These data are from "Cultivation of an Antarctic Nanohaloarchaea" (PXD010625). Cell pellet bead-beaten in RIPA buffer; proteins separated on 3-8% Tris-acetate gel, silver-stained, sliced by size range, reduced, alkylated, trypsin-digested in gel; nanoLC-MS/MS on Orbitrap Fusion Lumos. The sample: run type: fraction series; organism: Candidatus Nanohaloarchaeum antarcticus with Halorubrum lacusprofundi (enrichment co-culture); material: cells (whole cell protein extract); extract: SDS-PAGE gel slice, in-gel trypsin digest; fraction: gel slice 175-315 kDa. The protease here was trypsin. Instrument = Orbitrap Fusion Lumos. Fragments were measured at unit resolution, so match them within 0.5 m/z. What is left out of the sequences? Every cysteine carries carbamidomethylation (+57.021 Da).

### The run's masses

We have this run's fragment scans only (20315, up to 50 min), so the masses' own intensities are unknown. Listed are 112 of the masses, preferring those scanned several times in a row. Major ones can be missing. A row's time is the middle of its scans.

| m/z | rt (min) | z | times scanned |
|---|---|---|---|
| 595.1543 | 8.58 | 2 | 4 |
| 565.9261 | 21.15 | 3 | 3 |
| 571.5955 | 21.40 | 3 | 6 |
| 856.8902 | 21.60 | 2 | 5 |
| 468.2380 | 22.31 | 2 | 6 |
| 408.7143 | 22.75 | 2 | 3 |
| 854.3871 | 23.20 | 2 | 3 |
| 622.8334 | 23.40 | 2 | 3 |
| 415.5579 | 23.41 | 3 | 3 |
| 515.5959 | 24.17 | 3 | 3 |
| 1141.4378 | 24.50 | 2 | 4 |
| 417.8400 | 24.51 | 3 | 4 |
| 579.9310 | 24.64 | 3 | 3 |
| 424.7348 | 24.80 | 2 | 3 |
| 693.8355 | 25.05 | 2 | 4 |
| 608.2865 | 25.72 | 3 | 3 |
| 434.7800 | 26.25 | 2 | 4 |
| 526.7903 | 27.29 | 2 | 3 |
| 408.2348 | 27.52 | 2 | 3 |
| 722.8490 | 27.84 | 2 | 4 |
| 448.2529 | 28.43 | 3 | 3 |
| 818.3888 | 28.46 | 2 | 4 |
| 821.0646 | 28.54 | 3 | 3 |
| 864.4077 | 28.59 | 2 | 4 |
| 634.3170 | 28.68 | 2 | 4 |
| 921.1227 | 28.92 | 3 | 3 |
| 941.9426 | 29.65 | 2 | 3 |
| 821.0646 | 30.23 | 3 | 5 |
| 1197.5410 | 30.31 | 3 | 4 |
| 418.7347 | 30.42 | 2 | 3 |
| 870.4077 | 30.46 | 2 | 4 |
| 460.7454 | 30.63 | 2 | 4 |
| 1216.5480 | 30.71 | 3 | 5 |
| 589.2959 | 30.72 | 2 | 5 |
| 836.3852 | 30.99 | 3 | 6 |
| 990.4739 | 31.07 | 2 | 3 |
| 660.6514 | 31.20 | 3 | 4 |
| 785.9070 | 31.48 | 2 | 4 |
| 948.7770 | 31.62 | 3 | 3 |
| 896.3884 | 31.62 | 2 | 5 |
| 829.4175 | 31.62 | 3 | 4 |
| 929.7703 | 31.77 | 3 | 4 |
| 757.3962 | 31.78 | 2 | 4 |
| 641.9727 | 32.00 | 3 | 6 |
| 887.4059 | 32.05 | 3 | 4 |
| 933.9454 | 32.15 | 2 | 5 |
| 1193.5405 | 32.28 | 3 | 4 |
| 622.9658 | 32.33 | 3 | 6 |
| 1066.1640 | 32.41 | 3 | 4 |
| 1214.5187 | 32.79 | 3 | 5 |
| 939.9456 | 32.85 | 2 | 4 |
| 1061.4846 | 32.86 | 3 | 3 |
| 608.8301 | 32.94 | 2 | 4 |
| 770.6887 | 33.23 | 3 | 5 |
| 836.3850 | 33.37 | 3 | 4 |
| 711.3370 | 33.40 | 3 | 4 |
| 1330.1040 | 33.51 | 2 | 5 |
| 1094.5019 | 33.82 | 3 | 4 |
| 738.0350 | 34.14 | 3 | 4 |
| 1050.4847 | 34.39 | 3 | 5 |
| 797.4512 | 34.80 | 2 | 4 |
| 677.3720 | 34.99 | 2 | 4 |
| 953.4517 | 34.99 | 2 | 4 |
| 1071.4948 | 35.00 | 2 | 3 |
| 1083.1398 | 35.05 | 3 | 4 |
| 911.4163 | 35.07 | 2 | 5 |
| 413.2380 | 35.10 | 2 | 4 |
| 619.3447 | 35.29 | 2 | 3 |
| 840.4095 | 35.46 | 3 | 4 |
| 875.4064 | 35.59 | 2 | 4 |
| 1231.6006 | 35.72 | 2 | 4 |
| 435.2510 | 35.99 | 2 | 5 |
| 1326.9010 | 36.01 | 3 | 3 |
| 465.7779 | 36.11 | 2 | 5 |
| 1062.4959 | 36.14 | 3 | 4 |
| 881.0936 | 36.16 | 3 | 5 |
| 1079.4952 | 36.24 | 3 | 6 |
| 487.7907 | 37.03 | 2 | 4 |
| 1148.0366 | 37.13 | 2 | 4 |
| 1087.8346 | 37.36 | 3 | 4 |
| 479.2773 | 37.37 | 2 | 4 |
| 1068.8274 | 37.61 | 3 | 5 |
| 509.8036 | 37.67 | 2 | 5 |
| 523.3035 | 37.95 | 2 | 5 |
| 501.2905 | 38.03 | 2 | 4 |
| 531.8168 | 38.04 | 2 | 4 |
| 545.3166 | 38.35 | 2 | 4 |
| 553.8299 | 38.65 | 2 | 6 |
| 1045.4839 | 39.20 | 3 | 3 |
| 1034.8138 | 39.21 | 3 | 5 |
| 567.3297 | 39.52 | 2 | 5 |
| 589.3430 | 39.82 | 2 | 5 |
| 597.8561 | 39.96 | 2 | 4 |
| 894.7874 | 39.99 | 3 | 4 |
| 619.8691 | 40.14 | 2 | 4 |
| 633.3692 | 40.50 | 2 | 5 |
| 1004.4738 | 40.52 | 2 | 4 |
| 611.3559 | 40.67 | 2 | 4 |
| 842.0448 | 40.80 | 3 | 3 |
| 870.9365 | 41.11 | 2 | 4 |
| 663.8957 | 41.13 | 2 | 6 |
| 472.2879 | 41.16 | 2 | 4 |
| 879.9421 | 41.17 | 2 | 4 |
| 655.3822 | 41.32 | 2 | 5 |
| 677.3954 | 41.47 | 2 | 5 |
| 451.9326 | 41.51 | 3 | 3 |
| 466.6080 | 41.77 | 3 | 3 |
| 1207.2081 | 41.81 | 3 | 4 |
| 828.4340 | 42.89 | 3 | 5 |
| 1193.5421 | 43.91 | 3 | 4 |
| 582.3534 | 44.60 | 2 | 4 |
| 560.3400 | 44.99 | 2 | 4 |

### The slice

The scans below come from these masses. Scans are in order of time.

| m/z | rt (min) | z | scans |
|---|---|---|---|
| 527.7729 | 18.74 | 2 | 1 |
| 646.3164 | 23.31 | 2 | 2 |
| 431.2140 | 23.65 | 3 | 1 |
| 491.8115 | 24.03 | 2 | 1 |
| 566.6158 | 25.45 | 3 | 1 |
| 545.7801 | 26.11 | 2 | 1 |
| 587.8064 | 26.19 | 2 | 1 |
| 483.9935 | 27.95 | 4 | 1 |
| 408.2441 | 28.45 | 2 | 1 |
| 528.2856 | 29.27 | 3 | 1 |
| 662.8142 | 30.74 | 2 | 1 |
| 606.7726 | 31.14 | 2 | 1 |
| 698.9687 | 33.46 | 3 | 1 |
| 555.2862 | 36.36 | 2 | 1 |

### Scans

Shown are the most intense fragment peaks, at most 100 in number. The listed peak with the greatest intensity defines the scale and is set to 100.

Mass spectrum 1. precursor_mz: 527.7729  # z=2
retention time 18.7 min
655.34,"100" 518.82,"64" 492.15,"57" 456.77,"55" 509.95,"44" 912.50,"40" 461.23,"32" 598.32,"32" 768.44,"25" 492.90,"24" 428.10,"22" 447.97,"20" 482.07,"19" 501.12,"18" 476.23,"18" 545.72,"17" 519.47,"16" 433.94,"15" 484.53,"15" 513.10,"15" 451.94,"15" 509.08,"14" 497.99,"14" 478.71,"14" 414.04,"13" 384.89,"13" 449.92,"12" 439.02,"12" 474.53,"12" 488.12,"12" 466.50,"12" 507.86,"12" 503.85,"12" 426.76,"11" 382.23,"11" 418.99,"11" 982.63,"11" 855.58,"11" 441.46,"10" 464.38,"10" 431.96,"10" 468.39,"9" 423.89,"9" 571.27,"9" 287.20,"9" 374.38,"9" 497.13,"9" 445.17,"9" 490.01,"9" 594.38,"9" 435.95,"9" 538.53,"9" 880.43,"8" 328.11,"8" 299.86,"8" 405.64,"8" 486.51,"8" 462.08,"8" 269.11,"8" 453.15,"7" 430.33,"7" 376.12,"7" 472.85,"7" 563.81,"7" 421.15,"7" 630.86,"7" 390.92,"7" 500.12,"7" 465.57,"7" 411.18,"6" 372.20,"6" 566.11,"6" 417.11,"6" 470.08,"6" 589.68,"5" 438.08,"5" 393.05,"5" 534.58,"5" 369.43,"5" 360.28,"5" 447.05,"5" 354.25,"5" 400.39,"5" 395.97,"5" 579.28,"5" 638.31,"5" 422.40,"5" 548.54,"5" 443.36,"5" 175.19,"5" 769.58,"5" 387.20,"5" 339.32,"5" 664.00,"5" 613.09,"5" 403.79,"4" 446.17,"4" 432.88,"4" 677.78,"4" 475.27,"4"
Explained peaks:
175.19,y1+ +R
461.23,y4+ +SAQ
598.32,y5+ +H
299.86,y5++
655.34,y6+ +G
768.44,y7+ +L
384.89,y7++
855.58,y8+ +S
912.50,y9+ +G
456.77,y9++
492.15,y10++ +A
287.20,b4+
594.38,b7+ +LGH
880.43,b10+ +SAQ
638.31,y6-NH3+
269.11,b4-H2O+
382.23,b5-H2O+
372.20,a5+
518.82,parent-H2O++
462.08,y4+ 13C
769.58,y7+ 13C
Interpretation: AAGSLGHSAQR
Probability correct: 99%

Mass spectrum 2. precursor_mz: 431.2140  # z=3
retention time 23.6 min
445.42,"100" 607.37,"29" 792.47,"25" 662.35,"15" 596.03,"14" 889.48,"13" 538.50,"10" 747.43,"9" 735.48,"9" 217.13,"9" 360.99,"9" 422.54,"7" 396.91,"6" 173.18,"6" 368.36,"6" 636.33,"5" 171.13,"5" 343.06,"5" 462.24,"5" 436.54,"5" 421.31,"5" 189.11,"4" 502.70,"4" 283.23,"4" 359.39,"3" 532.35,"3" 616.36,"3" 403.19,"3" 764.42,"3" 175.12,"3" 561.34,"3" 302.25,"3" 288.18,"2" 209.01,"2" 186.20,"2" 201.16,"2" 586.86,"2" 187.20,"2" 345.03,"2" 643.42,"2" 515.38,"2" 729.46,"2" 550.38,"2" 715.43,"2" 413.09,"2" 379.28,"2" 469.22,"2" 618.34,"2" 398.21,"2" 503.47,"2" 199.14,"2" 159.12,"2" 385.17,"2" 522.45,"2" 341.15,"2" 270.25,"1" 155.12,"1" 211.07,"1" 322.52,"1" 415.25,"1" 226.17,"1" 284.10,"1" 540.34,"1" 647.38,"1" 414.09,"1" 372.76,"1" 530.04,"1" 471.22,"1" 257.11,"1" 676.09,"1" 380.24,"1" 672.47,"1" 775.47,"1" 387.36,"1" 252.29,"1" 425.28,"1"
Explained peaks:
175.12,y1+ +R
421.31,y3+ +FV
550.38,y4+ +E
607.37,y5+ +G
735.48,y6+ +K
368.36,y6++
792.47,y7+ +G
396.91,y7++
889.48,y8+ +P
445.42,y8++
538.50,y10++ +AD
596.03,y11++ +D
217.13,b2+ +TD
288.18,b3+ +A
403.19,b4+ +D
532.35,y4-H2O+
189.11,a2+
Interpretation: TDADPGKGEFVR
Probability correct: 99%

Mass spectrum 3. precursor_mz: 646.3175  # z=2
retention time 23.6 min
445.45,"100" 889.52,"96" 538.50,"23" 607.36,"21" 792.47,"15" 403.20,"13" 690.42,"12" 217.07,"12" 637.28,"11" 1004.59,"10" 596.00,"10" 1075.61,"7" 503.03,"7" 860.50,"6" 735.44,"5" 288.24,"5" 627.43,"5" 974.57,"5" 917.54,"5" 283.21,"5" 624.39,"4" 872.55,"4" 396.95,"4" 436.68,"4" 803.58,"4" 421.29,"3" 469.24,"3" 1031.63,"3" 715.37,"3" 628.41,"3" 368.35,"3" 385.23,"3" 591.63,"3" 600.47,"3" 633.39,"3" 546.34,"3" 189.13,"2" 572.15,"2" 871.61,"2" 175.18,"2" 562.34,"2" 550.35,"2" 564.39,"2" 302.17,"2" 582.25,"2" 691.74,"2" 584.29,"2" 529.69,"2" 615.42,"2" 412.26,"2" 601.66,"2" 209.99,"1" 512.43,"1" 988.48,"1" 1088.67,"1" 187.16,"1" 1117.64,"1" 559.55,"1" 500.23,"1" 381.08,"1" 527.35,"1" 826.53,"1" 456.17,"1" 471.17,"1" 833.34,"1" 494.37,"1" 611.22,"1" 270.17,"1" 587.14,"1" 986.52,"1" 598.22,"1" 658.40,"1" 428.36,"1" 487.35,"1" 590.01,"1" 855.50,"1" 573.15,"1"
The same neutral mass as scan 2, at another charge and at about the same time. Recurring here: scan 2's y6+, y6++, y7+, y7++, y8+, y8++, y10++ and y11++.
Explained peaks:
175.18,y1+ +R
421.29,y3+ +FV
607.36,y5+ +GE
735.44,y6+ +K
368.35,y6++
792.47,y7+ +G
396.95,y7++
889.52,y8+ +P
445.45,y8++
1004.59,y9+ +D
503.03,y9++
1075.61,y10+ +A
538.50,y10++
596.00,y11++ +D
217.07,b2+ +TD
288.24,b3+ +A
403.20,b4+ +D
872.55,y8-NH3+
385.23,b4-H2O+
189.13,a2+
637.28,parent-H2O++
Interpretation: TDADPGKGEFVR
Probability correct: 99%

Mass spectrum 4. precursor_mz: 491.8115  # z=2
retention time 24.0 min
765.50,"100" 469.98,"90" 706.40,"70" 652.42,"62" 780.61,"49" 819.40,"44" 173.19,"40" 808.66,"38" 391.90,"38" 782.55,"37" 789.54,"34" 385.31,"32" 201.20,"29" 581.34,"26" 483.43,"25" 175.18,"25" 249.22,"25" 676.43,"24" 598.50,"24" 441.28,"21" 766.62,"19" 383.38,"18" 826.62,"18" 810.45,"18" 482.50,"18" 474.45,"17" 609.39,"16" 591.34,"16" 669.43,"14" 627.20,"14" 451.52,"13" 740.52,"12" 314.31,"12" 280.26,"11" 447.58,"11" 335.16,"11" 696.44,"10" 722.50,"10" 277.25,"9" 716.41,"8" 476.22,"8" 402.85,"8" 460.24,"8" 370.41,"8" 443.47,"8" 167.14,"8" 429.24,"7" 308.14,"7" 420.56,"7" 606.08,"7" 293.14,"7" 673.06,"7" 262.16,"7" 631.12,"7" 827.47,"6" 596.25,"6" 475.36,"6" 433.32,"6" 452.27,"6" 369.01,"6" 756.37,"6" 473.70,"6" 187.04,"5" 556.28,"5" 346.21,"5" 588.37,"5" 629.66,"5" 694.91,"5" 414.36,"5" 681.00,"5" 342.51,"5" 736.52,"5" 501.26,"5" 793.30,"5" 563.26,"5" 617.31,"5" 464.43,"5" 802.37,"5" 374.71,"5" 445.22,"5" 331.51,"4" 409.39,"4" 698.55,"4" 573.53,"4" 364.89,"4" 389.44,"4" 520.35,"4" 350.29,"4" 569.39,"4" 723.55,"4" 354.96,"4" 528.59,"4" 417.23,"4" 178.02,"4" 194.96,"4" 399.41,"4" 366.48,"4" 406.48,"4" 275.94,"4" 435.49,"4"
Explained peaks:
175.18,y1+ +R
669.43,y6+
782.55,y7+ +L
391.90,y7++
201.20,b2+ +TV
314.31,b3+ +L
808.66,b8+
173.19,a2+
385.31,y3+ or b4+
581.34,b6-NH3+ or y5-NH3+
598.50,y5+ or b6+
Interpretation: TVLAGRPIR
Probability correct: 98%

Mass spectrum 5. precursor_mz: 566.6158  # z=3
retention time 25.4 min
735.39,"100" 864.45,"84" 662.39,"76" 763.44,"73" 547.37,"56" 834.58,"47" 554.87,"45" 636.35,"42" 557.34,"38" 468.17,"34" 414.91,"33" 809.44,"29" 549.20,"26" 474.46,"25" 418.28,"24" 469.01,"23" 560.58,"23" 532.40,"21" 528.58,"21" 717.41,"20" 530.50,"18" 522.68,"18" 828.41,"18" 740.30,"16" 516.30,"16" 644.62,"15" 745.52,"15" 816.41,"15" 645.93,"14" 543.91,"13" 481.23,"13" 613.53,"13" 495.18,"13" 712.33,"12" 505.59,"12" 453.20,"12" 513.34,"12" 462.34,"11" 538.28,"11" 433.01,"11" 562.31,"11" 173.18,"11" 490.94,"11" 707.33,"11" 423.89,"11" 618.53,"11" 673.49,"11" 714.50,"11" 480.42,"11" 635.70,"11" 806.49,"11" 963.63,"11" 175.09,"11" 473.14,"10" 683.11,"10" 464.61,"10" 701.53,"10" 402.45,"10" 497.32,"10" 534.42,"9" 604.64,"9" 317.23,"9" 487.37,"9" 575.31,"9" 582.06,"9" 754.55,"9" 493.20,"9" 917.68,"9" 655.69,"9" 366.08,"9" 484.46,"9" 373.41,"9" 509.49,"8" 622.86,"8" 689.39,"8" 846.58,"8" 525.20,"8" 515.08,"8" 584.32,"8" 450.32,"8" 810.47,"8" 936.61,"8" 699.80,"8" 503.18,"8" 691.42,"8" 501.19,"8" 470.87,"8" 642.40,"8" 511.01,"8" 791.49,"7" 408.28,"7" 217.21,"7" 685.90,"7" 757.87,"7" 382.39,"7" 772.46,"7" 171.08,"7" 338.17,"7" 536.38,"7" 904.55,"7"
Explained peaks:
175.09,y1+ +R
317.23,y3+ +AA
418.28,y4+ +T
547.37,y5+ +E
662.39,y6+ +D
763.44,y7+ +T
382.39,y7++
864.45,y8+ +T
433.01,y8++
963.63,y9+ +V
173.18,b2+ +DG
636.35,b6+
735.39,b7+ +V
834.58,b8+ +V
468.17,b9++ +T
691.42,b13++
717.41,b7-H2O+
Interpretation: DGTKYAVVTTDETAAR
Probability correct: 99%

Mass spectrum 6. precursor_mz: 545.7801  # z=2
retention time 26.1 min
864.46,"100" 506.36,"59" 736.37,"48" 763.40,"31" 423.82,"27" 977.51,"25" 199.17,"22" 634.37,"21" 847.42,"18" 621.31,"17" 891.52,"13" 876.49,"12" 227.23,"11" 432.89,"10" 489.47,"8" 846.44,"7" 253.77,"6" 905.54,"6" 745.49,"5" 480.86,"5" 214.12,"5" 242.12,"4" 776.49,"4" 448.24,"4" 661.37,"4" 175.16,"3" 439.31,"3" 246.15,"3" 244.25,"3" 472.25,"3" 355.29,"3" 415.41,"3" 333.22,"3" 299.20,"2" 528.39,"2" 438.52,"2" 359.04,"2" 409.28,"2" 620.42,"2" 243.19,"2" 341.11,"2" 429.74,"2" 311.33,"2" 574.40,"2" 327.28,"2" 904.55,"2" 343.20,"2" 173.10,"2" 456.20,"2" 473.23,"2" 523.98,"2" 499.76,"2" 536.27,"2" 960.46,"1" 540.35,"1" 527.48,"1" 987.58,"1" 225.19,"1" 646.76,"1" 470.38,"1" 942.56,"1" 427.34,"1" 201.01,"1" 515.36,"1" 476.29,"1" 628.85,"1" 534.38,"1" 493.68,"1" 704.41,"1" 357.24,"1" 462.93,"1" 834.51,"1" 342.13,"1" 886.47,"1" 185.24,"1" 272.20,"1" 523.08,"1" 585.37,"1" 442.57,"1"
Explained peaks:
175.16,y1+ +R
246.15,y2+ +A
409.28,y3+ +Y
506.36,y4+ +P
253.77,y4++
621.31,y5+ +D
736.37,y6+ +D
864.46,y7+ +Q
432.89,y7++
977.51,y8+ +L
227.23,b2+ +IL
355.29,b3+ +Q
846.44,y7-H2O+
847.42,y7-NH3+
423.82,y7-H2O++
199.17,a2+
Interpretation: ILQDDPYAR
Probability correct: 99%

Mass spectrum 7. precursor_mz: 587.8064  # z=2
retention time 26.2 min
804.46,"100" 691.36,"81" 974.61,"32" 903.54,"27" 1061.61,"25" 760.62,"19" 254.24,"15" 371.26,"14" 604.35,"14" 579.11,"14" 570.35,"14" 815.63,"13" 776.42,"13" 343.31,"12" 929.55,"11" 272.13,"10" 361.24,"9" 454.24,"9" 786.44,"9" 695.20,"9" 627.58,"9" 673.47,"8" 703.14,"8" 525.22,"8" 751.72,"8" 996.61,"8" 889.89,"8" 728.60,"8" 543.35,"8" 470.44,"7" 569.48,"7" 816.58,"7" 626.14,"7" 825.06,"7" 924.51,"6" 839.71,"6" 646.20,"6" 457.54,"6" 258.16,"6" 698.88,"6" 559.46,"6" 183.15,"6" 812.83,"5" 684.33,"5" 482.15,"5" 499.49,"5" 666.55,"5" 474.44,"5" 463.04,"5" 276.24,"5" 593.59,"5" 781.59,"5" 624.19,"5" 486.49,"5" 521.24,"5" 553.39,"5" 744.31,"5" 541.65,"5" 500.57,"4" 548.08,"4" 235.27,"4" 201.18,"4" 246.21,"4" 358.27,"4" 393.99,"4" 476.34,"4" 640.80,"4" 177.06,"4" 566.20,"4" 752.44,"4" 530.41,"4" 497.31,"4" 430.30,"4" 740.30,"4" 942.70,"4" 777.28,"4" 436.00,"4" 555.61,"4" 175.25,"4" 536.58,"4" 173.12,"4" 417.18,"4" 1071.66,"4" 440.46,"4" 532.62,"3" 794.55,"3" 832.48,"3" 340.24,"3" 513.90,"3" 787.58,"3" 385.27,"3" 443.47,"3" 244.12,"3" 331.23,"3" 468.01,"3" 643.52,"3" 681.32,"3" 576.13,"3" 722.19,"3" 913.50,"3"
Explained peaks:
175.25,y1+ +R
361.24,y3+ +GE
476.34,y4+ +D
604.35,y5+ +Q
691.36,y6+ +S
804.46,y7+ +L
903.54,y8+ +V
974.61,y9+ +A
1061.61,y10+ +S
201.18,b2+ +LS
272.13,b3+ +A
371.26,b4+ +V
786.44,y7-H2O+
183.15,b2-H2O+
254.24,b3-H2O+
553.39,b6-H2O+
173.12,a2+
343.31,a4+
579.11,parent-H2O++
787.58,y7-H2O+ 13C
Interpretation: LSAVLSQDGER
Probability correct: 99%

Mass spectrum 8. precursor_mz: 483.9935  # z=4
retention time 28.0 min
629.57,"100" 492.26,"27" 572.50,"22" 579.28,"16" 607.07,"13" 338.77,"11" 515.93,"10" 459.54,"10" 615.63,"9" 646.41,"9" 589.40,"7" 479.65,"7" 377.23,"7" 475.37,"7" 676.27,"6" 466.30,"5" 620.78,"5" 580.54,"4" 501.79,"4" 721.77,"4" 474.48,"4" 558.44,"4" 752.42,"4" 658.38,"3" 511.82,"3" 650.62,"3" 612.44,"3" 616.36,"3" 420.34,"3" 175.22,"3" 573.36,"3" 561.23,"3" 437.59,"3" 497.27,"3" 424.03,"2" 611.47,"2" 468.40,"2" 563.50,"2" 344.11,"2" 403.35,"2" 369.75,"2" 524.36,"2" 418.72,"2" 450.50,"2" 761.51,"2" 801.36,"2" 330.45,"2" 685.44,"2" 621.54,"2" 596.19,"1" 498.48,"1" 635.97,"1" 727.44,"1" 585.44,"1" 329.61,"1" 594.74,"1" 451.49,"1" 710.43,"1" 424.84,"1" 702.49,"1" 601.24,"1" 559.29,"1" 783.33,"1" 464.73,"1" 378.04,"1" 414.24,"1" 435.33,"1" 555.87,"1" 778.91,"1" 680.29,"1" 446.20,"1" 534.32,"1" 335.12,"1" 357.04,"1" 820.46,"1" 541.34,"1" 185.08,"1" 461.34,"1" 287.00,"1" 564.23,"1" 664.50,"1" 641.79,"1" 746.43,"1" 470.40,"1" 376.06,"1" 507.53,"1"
Explained peaks:
175.22,y1+ +R
377.23,y3+ +SD
492.26,y4+ +D
579.28,y5+ +S
676.27,y6+ +P
338.77,y6++
646.41,b5+
459.54,b7++ +DR
515.93,b8++ +L
572.50,b9++ +L
629.57,b10++ +N
561.23,y5-H2O+
658.38,y6-H2O+
378.04,y3+ 13C
Interpretation: FRVQDDRLLNPSDSDR
Probability correct: 99%

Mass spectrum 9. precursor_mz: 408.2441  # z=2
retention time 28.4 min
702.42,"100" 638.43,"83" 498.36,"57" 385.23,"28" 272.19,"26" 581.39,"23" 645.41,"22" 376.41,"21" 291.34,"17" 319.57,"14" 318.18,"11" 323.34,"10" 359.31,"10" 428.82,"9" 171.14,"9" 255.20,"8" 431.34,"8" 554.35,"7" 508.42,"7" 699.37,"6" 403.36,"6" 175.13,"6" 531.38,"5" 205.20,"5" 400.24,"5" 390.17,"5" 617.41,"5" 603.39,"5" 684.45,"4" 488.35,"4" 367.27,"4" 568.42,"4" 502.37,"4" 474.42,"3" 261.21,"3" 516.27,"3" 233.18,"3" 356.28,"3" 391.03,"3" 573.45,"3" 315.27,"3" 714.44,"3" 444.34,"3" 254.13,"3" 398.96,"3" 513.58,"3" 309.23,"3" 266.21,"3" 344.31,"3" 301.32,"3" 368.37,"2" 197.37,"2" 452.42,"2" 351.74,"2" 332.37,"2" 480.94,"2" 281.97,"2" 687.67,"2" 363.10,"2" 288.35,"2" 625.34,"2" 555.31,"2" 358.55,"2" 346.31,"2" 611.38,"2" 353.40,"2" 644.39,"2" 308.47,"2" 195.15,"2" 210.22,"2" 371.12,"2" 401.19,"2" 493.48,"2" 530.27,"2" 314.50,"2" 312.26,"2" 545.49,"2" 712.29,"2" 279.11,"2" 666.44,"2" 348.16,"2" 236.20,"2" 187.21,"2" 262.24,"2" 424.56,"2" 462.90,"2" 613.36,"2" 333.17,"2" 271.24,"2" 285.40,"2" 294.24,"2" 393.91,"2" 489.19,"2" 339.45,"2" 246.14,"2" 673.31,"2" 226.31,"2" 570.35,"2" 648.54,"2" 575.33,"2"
Explained peaks:
175.13,y1+ +R
272.19,y2+ +P
385.23,y3+ +I
498.36,y4+ +L
645.41,y5+ +M(ox)
323.34,y5++
702.42,y6+ +G
171.14,b2+ +IG
318.18,b3+ +M(ox)
431.34,b4+ +L
255.20,y2-NH3+
367.27,y3-H2O+
Interpretation: IGM(ox)LIPR
Probability correct: 99%

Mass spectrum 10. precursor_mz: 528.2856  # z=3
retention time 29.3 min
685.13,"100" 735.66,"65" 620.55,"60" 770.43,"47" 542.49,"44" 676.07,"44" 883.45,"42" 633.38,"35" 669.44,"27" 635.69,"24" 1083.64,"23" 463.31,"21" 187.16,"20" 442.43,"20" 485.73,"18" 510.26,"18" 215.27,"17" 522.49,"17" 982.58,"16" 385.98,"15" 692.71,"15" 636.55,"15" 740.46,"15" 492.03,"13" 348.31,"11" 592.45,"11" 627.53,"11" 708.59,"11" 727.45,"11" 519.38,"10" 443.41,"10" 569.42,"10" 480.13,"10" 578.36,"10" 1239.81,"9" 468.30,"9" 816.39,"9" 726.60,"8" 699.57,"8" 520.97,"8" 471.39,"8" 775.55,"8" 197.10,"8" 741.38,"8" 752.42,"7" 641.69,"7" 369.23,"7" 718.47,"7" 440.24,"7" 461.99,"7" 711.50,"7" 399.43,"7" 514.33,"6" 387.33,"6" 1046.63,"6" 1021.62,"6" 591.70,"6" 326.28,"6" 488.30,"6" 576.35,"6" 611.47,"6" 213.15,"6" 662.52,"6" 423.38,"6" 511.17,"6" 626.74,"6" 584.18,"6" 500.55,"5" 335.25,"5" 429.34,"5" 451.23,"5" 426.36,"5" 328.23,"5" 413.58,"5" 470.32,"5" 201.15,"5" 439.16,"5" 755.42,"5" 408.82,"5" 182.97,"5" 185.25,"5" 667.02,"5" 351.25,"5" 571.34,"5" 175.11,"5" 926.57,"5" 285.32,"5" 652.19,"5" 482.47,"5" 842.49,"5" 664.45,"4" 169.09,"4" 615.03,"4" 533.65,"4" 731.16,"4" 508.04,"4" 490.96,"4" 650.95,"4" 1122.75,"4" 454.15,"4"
Explained peaks:
348.31,y4+
463.31,y5+ +N(deam)
576.35,y6+ +L
633.38,y7+ +G
770.43,y8+ +H
385.98,y8++
883.45,y9+ +I
442.43,y9++
982.58,y10+ +V
492.03,y10++
1083.64,y11+ +T
542.49,y11++
1239.81,y13+ +GV
620.55,y13++
685.13,y14++ +E
735.66,y15++ +T
215.27,b2+ +LT
752.42,y8-H2O+
676.07,y14-H2O++
726.60,y15-H2O++
326.28,b3-H2O+
187.16,a2+ or y2-NH3+
522.49,parent-H2O+++
Interpretation: LTEGVTVIHGLN(deam)GSGK
Probability correct: 95%

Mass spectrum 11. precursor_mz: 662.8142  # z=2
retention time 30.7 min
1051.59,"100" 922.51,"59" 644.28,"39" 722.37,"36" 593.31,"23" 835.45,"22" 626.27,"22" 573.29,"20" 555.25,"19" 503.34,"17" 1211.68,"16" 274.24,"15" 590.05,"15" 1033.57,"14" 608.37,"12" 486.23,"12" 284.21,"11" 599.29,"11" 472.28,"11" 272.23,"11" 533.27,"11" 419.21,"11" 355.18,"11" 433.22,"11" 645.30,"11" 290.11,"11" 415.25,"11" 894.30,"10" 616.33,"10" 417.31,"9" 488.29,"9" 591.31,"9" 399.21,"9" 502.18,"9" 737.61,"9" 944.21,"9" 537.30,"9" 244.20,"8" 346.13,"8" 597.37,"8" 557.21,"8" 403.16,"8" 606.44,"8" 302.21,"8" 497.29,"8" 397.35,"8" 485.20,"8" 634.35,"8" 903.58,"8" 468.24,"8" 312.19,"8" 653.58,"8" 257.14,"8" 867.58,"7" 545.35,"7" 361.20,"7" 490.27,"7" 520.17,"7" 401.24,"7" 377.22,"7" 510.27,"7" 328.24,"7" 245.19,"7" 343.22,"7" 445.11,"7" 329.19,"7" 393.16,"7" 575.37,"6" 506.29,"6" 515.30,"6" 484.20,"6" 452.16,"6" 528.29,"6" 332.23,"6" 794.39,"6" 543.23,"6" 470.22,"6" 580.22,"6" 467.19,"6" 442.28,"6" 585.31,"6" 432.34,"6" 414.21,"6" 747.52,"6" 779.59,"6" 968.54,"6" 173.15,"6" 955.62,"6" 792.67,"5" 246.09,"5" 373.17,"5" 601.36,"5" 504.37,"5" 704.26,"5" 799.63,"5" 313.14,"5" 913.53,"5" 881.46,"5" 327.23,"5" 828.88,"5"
Explained peaks:
272.23,y2+ +PR
419.21,y3+ +F
506.29,y4+ +S
593.31,y5+ +S
722.37,y6+ +E
835.45,y7+ +L
922.51,y8+ +S
1051.59,y9+ +E
1211.68,y10+ +C
606.44,y10++
274.24,b2+ +LC
403.16,b3+ +E
490.27,b4+ +S
401.24,y3-H2O+
488.29,y4-H2O+
1033.57,y9-H2O+
472.28,b4-H2O+
585.31,b5-H2O+
Interpretation: LCESLESSFPR
Probability correct: 99%

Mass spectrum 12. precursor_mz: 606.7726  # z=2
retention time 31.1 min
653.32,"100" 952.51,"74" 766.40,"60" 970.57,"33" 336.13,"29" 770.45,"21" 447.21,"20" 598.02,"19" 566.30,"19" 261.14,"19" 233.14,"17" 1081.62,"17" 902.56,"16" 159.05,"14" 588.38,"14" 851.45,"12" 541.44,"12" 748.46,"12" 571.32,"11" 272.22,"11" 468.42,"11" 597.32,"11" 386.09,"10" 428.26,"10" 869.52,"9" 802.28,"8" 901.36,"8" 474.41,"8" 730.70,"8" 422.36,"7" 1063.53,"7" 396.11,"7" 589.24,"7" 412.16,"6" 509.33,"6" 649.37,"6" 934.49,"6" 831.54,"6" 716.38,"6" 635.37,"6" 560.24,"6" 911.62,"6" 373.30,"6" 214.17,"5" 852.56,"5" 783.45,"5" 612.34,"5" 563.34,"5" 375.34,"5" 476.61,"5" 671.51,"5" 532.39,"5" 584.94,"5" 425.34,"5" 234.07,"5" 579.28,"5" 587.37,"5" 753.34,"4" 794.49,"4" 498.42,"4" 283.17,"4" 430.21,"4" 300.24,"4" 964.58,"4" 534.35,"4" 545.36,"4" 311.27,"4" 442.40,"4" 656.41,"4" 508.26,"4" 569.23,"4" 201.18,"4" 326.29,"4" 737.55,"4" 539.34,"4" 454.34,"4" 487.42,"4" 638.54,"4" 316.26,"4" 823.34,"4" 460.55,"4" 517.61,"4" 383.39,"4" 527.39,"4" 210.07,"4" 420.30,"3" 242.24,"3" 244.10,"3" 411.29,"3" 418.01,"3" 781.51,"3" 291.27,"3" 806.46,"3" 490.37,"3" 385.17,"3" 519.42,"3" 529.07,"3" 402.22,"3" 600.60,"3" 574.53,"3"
Explained peaks:
291.27,y3+ +GSK
422.36,y4+ +M
509.33,y5+ +S
566.30,y6+ +G
653.32,y7+ +S
766.40,y8+ +I
952.51,y9+ +W
1081.62,y10+ +E
541.44,y10++
261.14,b2+ +ME
447.21,b3+ +W
560.24,b4+ +I
635.37,y7-H2O+
748.46,y8-H2O+
934.49,y9-H2O+
1063.53,y10-H2O+
233.14,a2+
598.02,parent-H2O++
159.05,immonium W
Interpretation: MEWISGSMGSK
Probability correct: 99%

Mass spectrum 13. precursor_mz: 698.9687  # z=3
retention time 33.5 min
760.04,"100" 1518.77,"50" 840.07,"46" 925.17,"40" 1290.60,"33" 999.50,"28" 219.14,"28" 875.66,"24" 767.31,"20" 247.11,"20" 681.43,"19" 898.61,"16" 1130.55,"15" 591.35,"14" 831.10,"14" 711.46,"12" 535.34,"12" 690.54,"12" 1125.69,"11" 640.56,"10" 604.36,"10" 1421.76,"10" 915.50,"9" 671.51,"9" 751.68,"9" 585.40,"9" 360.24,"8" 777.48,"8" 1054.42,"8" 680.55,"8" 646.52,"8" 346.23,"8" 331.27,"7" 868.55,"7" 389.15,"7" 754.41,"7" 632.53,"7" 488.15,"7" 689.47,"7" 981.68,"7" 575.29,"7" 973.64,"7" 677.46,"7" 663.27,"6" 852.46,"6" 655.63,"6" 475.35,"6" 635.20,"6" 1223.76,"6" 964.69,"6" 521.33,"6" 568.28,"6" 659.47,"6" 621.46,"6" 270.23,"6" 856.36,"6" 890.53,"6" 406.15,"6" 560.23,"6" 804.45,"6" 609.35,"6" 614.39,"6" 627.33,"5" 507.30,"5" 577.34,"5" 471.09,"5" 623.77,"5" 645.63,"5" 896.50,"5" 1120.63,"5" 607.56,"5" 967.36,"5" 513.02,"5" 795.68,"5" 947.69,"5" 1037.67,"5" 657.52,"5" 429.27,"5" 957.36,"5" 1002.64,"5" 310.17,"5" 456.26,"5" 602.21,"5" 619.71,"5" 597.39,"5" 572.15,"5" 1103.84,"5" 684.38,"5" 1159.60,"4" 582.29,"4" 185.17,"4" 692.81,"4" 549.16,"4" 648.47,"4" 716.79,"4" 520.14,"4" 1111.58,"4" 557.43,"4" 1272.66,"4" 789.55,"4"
Explained peaks:
360.24,y3+ +GRK
475.35,y4+ +D
604.36,y5+ +E
767.31,y6+ +Y
898.61,y7+ +M
999.50,y8+ +T
1130.55,y9+ +M
1290.60,y10+ +C
1421.76,y11+ +M
711.46,y11++
1518.77,y12+ +P
760.04,y12++
840.07,y13++ +C
875.66,y14++ +A
925.17,y15++ +V
247.11,b2+ +FV
346.23,b3+ +V
577.34,b5+ +AC
868.55,b14++
831.10,y13-H2O++
219.14,a2+
777.48,a7+
Interpretation: FVVACPMCMTMYEDGRK
Probability correct: 99%

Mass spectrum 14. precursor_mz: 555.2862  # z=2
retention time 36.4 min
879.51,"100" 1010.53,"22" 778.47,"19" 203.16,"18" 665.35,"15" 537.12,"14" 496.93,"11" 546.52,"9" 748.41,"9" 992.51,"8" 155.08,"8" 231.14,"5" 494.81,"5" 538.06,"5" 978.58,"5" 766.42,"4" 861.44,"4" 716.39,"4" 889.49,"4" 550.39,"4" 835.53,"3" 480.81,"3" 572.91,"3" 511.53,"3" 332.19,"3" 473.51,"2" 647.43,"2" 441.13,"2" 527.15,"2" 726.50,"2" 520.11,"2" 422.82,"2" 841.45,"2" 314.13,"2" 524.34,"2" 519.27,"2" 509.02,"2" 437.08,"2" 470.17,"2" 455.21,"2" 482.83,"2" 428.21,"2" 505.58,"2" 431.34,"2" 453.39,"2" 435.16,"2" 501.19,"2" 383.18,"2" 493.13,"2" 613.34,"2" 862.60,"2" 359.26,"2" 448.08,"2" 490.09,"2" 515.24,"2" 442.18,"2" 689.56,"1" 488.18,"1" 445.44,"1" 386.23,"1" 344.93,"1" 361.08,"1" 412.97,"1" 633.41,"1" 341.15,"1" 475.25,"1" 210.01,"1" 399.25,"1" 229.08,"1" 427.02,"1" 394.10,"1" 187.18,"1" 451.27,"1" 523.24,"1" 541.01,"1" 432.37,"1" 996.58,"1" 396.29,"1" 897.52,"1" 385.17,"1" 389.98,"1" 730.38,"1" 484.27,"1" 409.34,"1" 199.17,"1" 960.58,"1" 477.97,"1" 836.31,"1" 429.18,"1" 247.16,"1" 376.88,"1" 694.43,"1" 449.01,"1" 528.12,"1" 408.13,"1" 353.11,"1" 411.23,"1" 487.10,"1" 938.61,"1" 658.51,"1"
Explained peaks:
550.39,y4+
665.35,y5+ +D
778.47,y6+ +L
879.51,y7+ +T
1010.53,y8+ +M
231.14,b2+ +VM
332.19,b3+ +T
716.39,b6+ +LDR
978.58,b8+ +FD
647.43,y5-H2O+
861.44,y7-H2O+
992.51,y8-H2O+
496.93,y8-H2O++
314.13,b3-H2O+
203.16,a2+
835.53,a7+
546.52,parent-H2O++
862.60,y7-H2O+ 13C
Interpretation: VMTLDRFDL
Probability correct: 99%

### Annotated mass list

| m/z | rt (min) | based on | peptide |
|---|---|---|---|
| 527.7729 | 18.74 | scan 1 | AAGSLGHSAQR |
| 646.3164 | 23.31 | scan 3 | TDADPGKGEFVR |
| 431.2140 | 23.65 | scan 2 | TDADPGKGEFVR |
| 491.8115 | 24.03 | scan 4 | TVLAGRPIR |
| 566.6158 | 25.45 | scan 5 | DGTKYAVVTTDETAAR |
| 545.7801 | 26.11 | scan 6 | ILQDDPYAR |
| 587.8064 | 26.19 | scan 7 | LSAVLSQDGER |
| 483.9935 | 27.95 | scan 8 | FRVQDDRLLNPSDSDR |
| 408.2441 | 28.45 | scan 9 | IGM(ox)LIPR |
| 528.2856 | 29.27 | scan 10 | LTEGVTVIHGLN(deam)GSGK |
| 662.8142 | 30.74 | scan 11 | LCESLESSFPR |
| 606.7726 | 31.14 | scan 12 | MEWISGSMGSK |
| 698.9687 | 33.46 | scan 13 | FVVACPMCMTMYEDGRK |
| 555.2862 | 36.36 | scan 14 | VMTLDRFDL |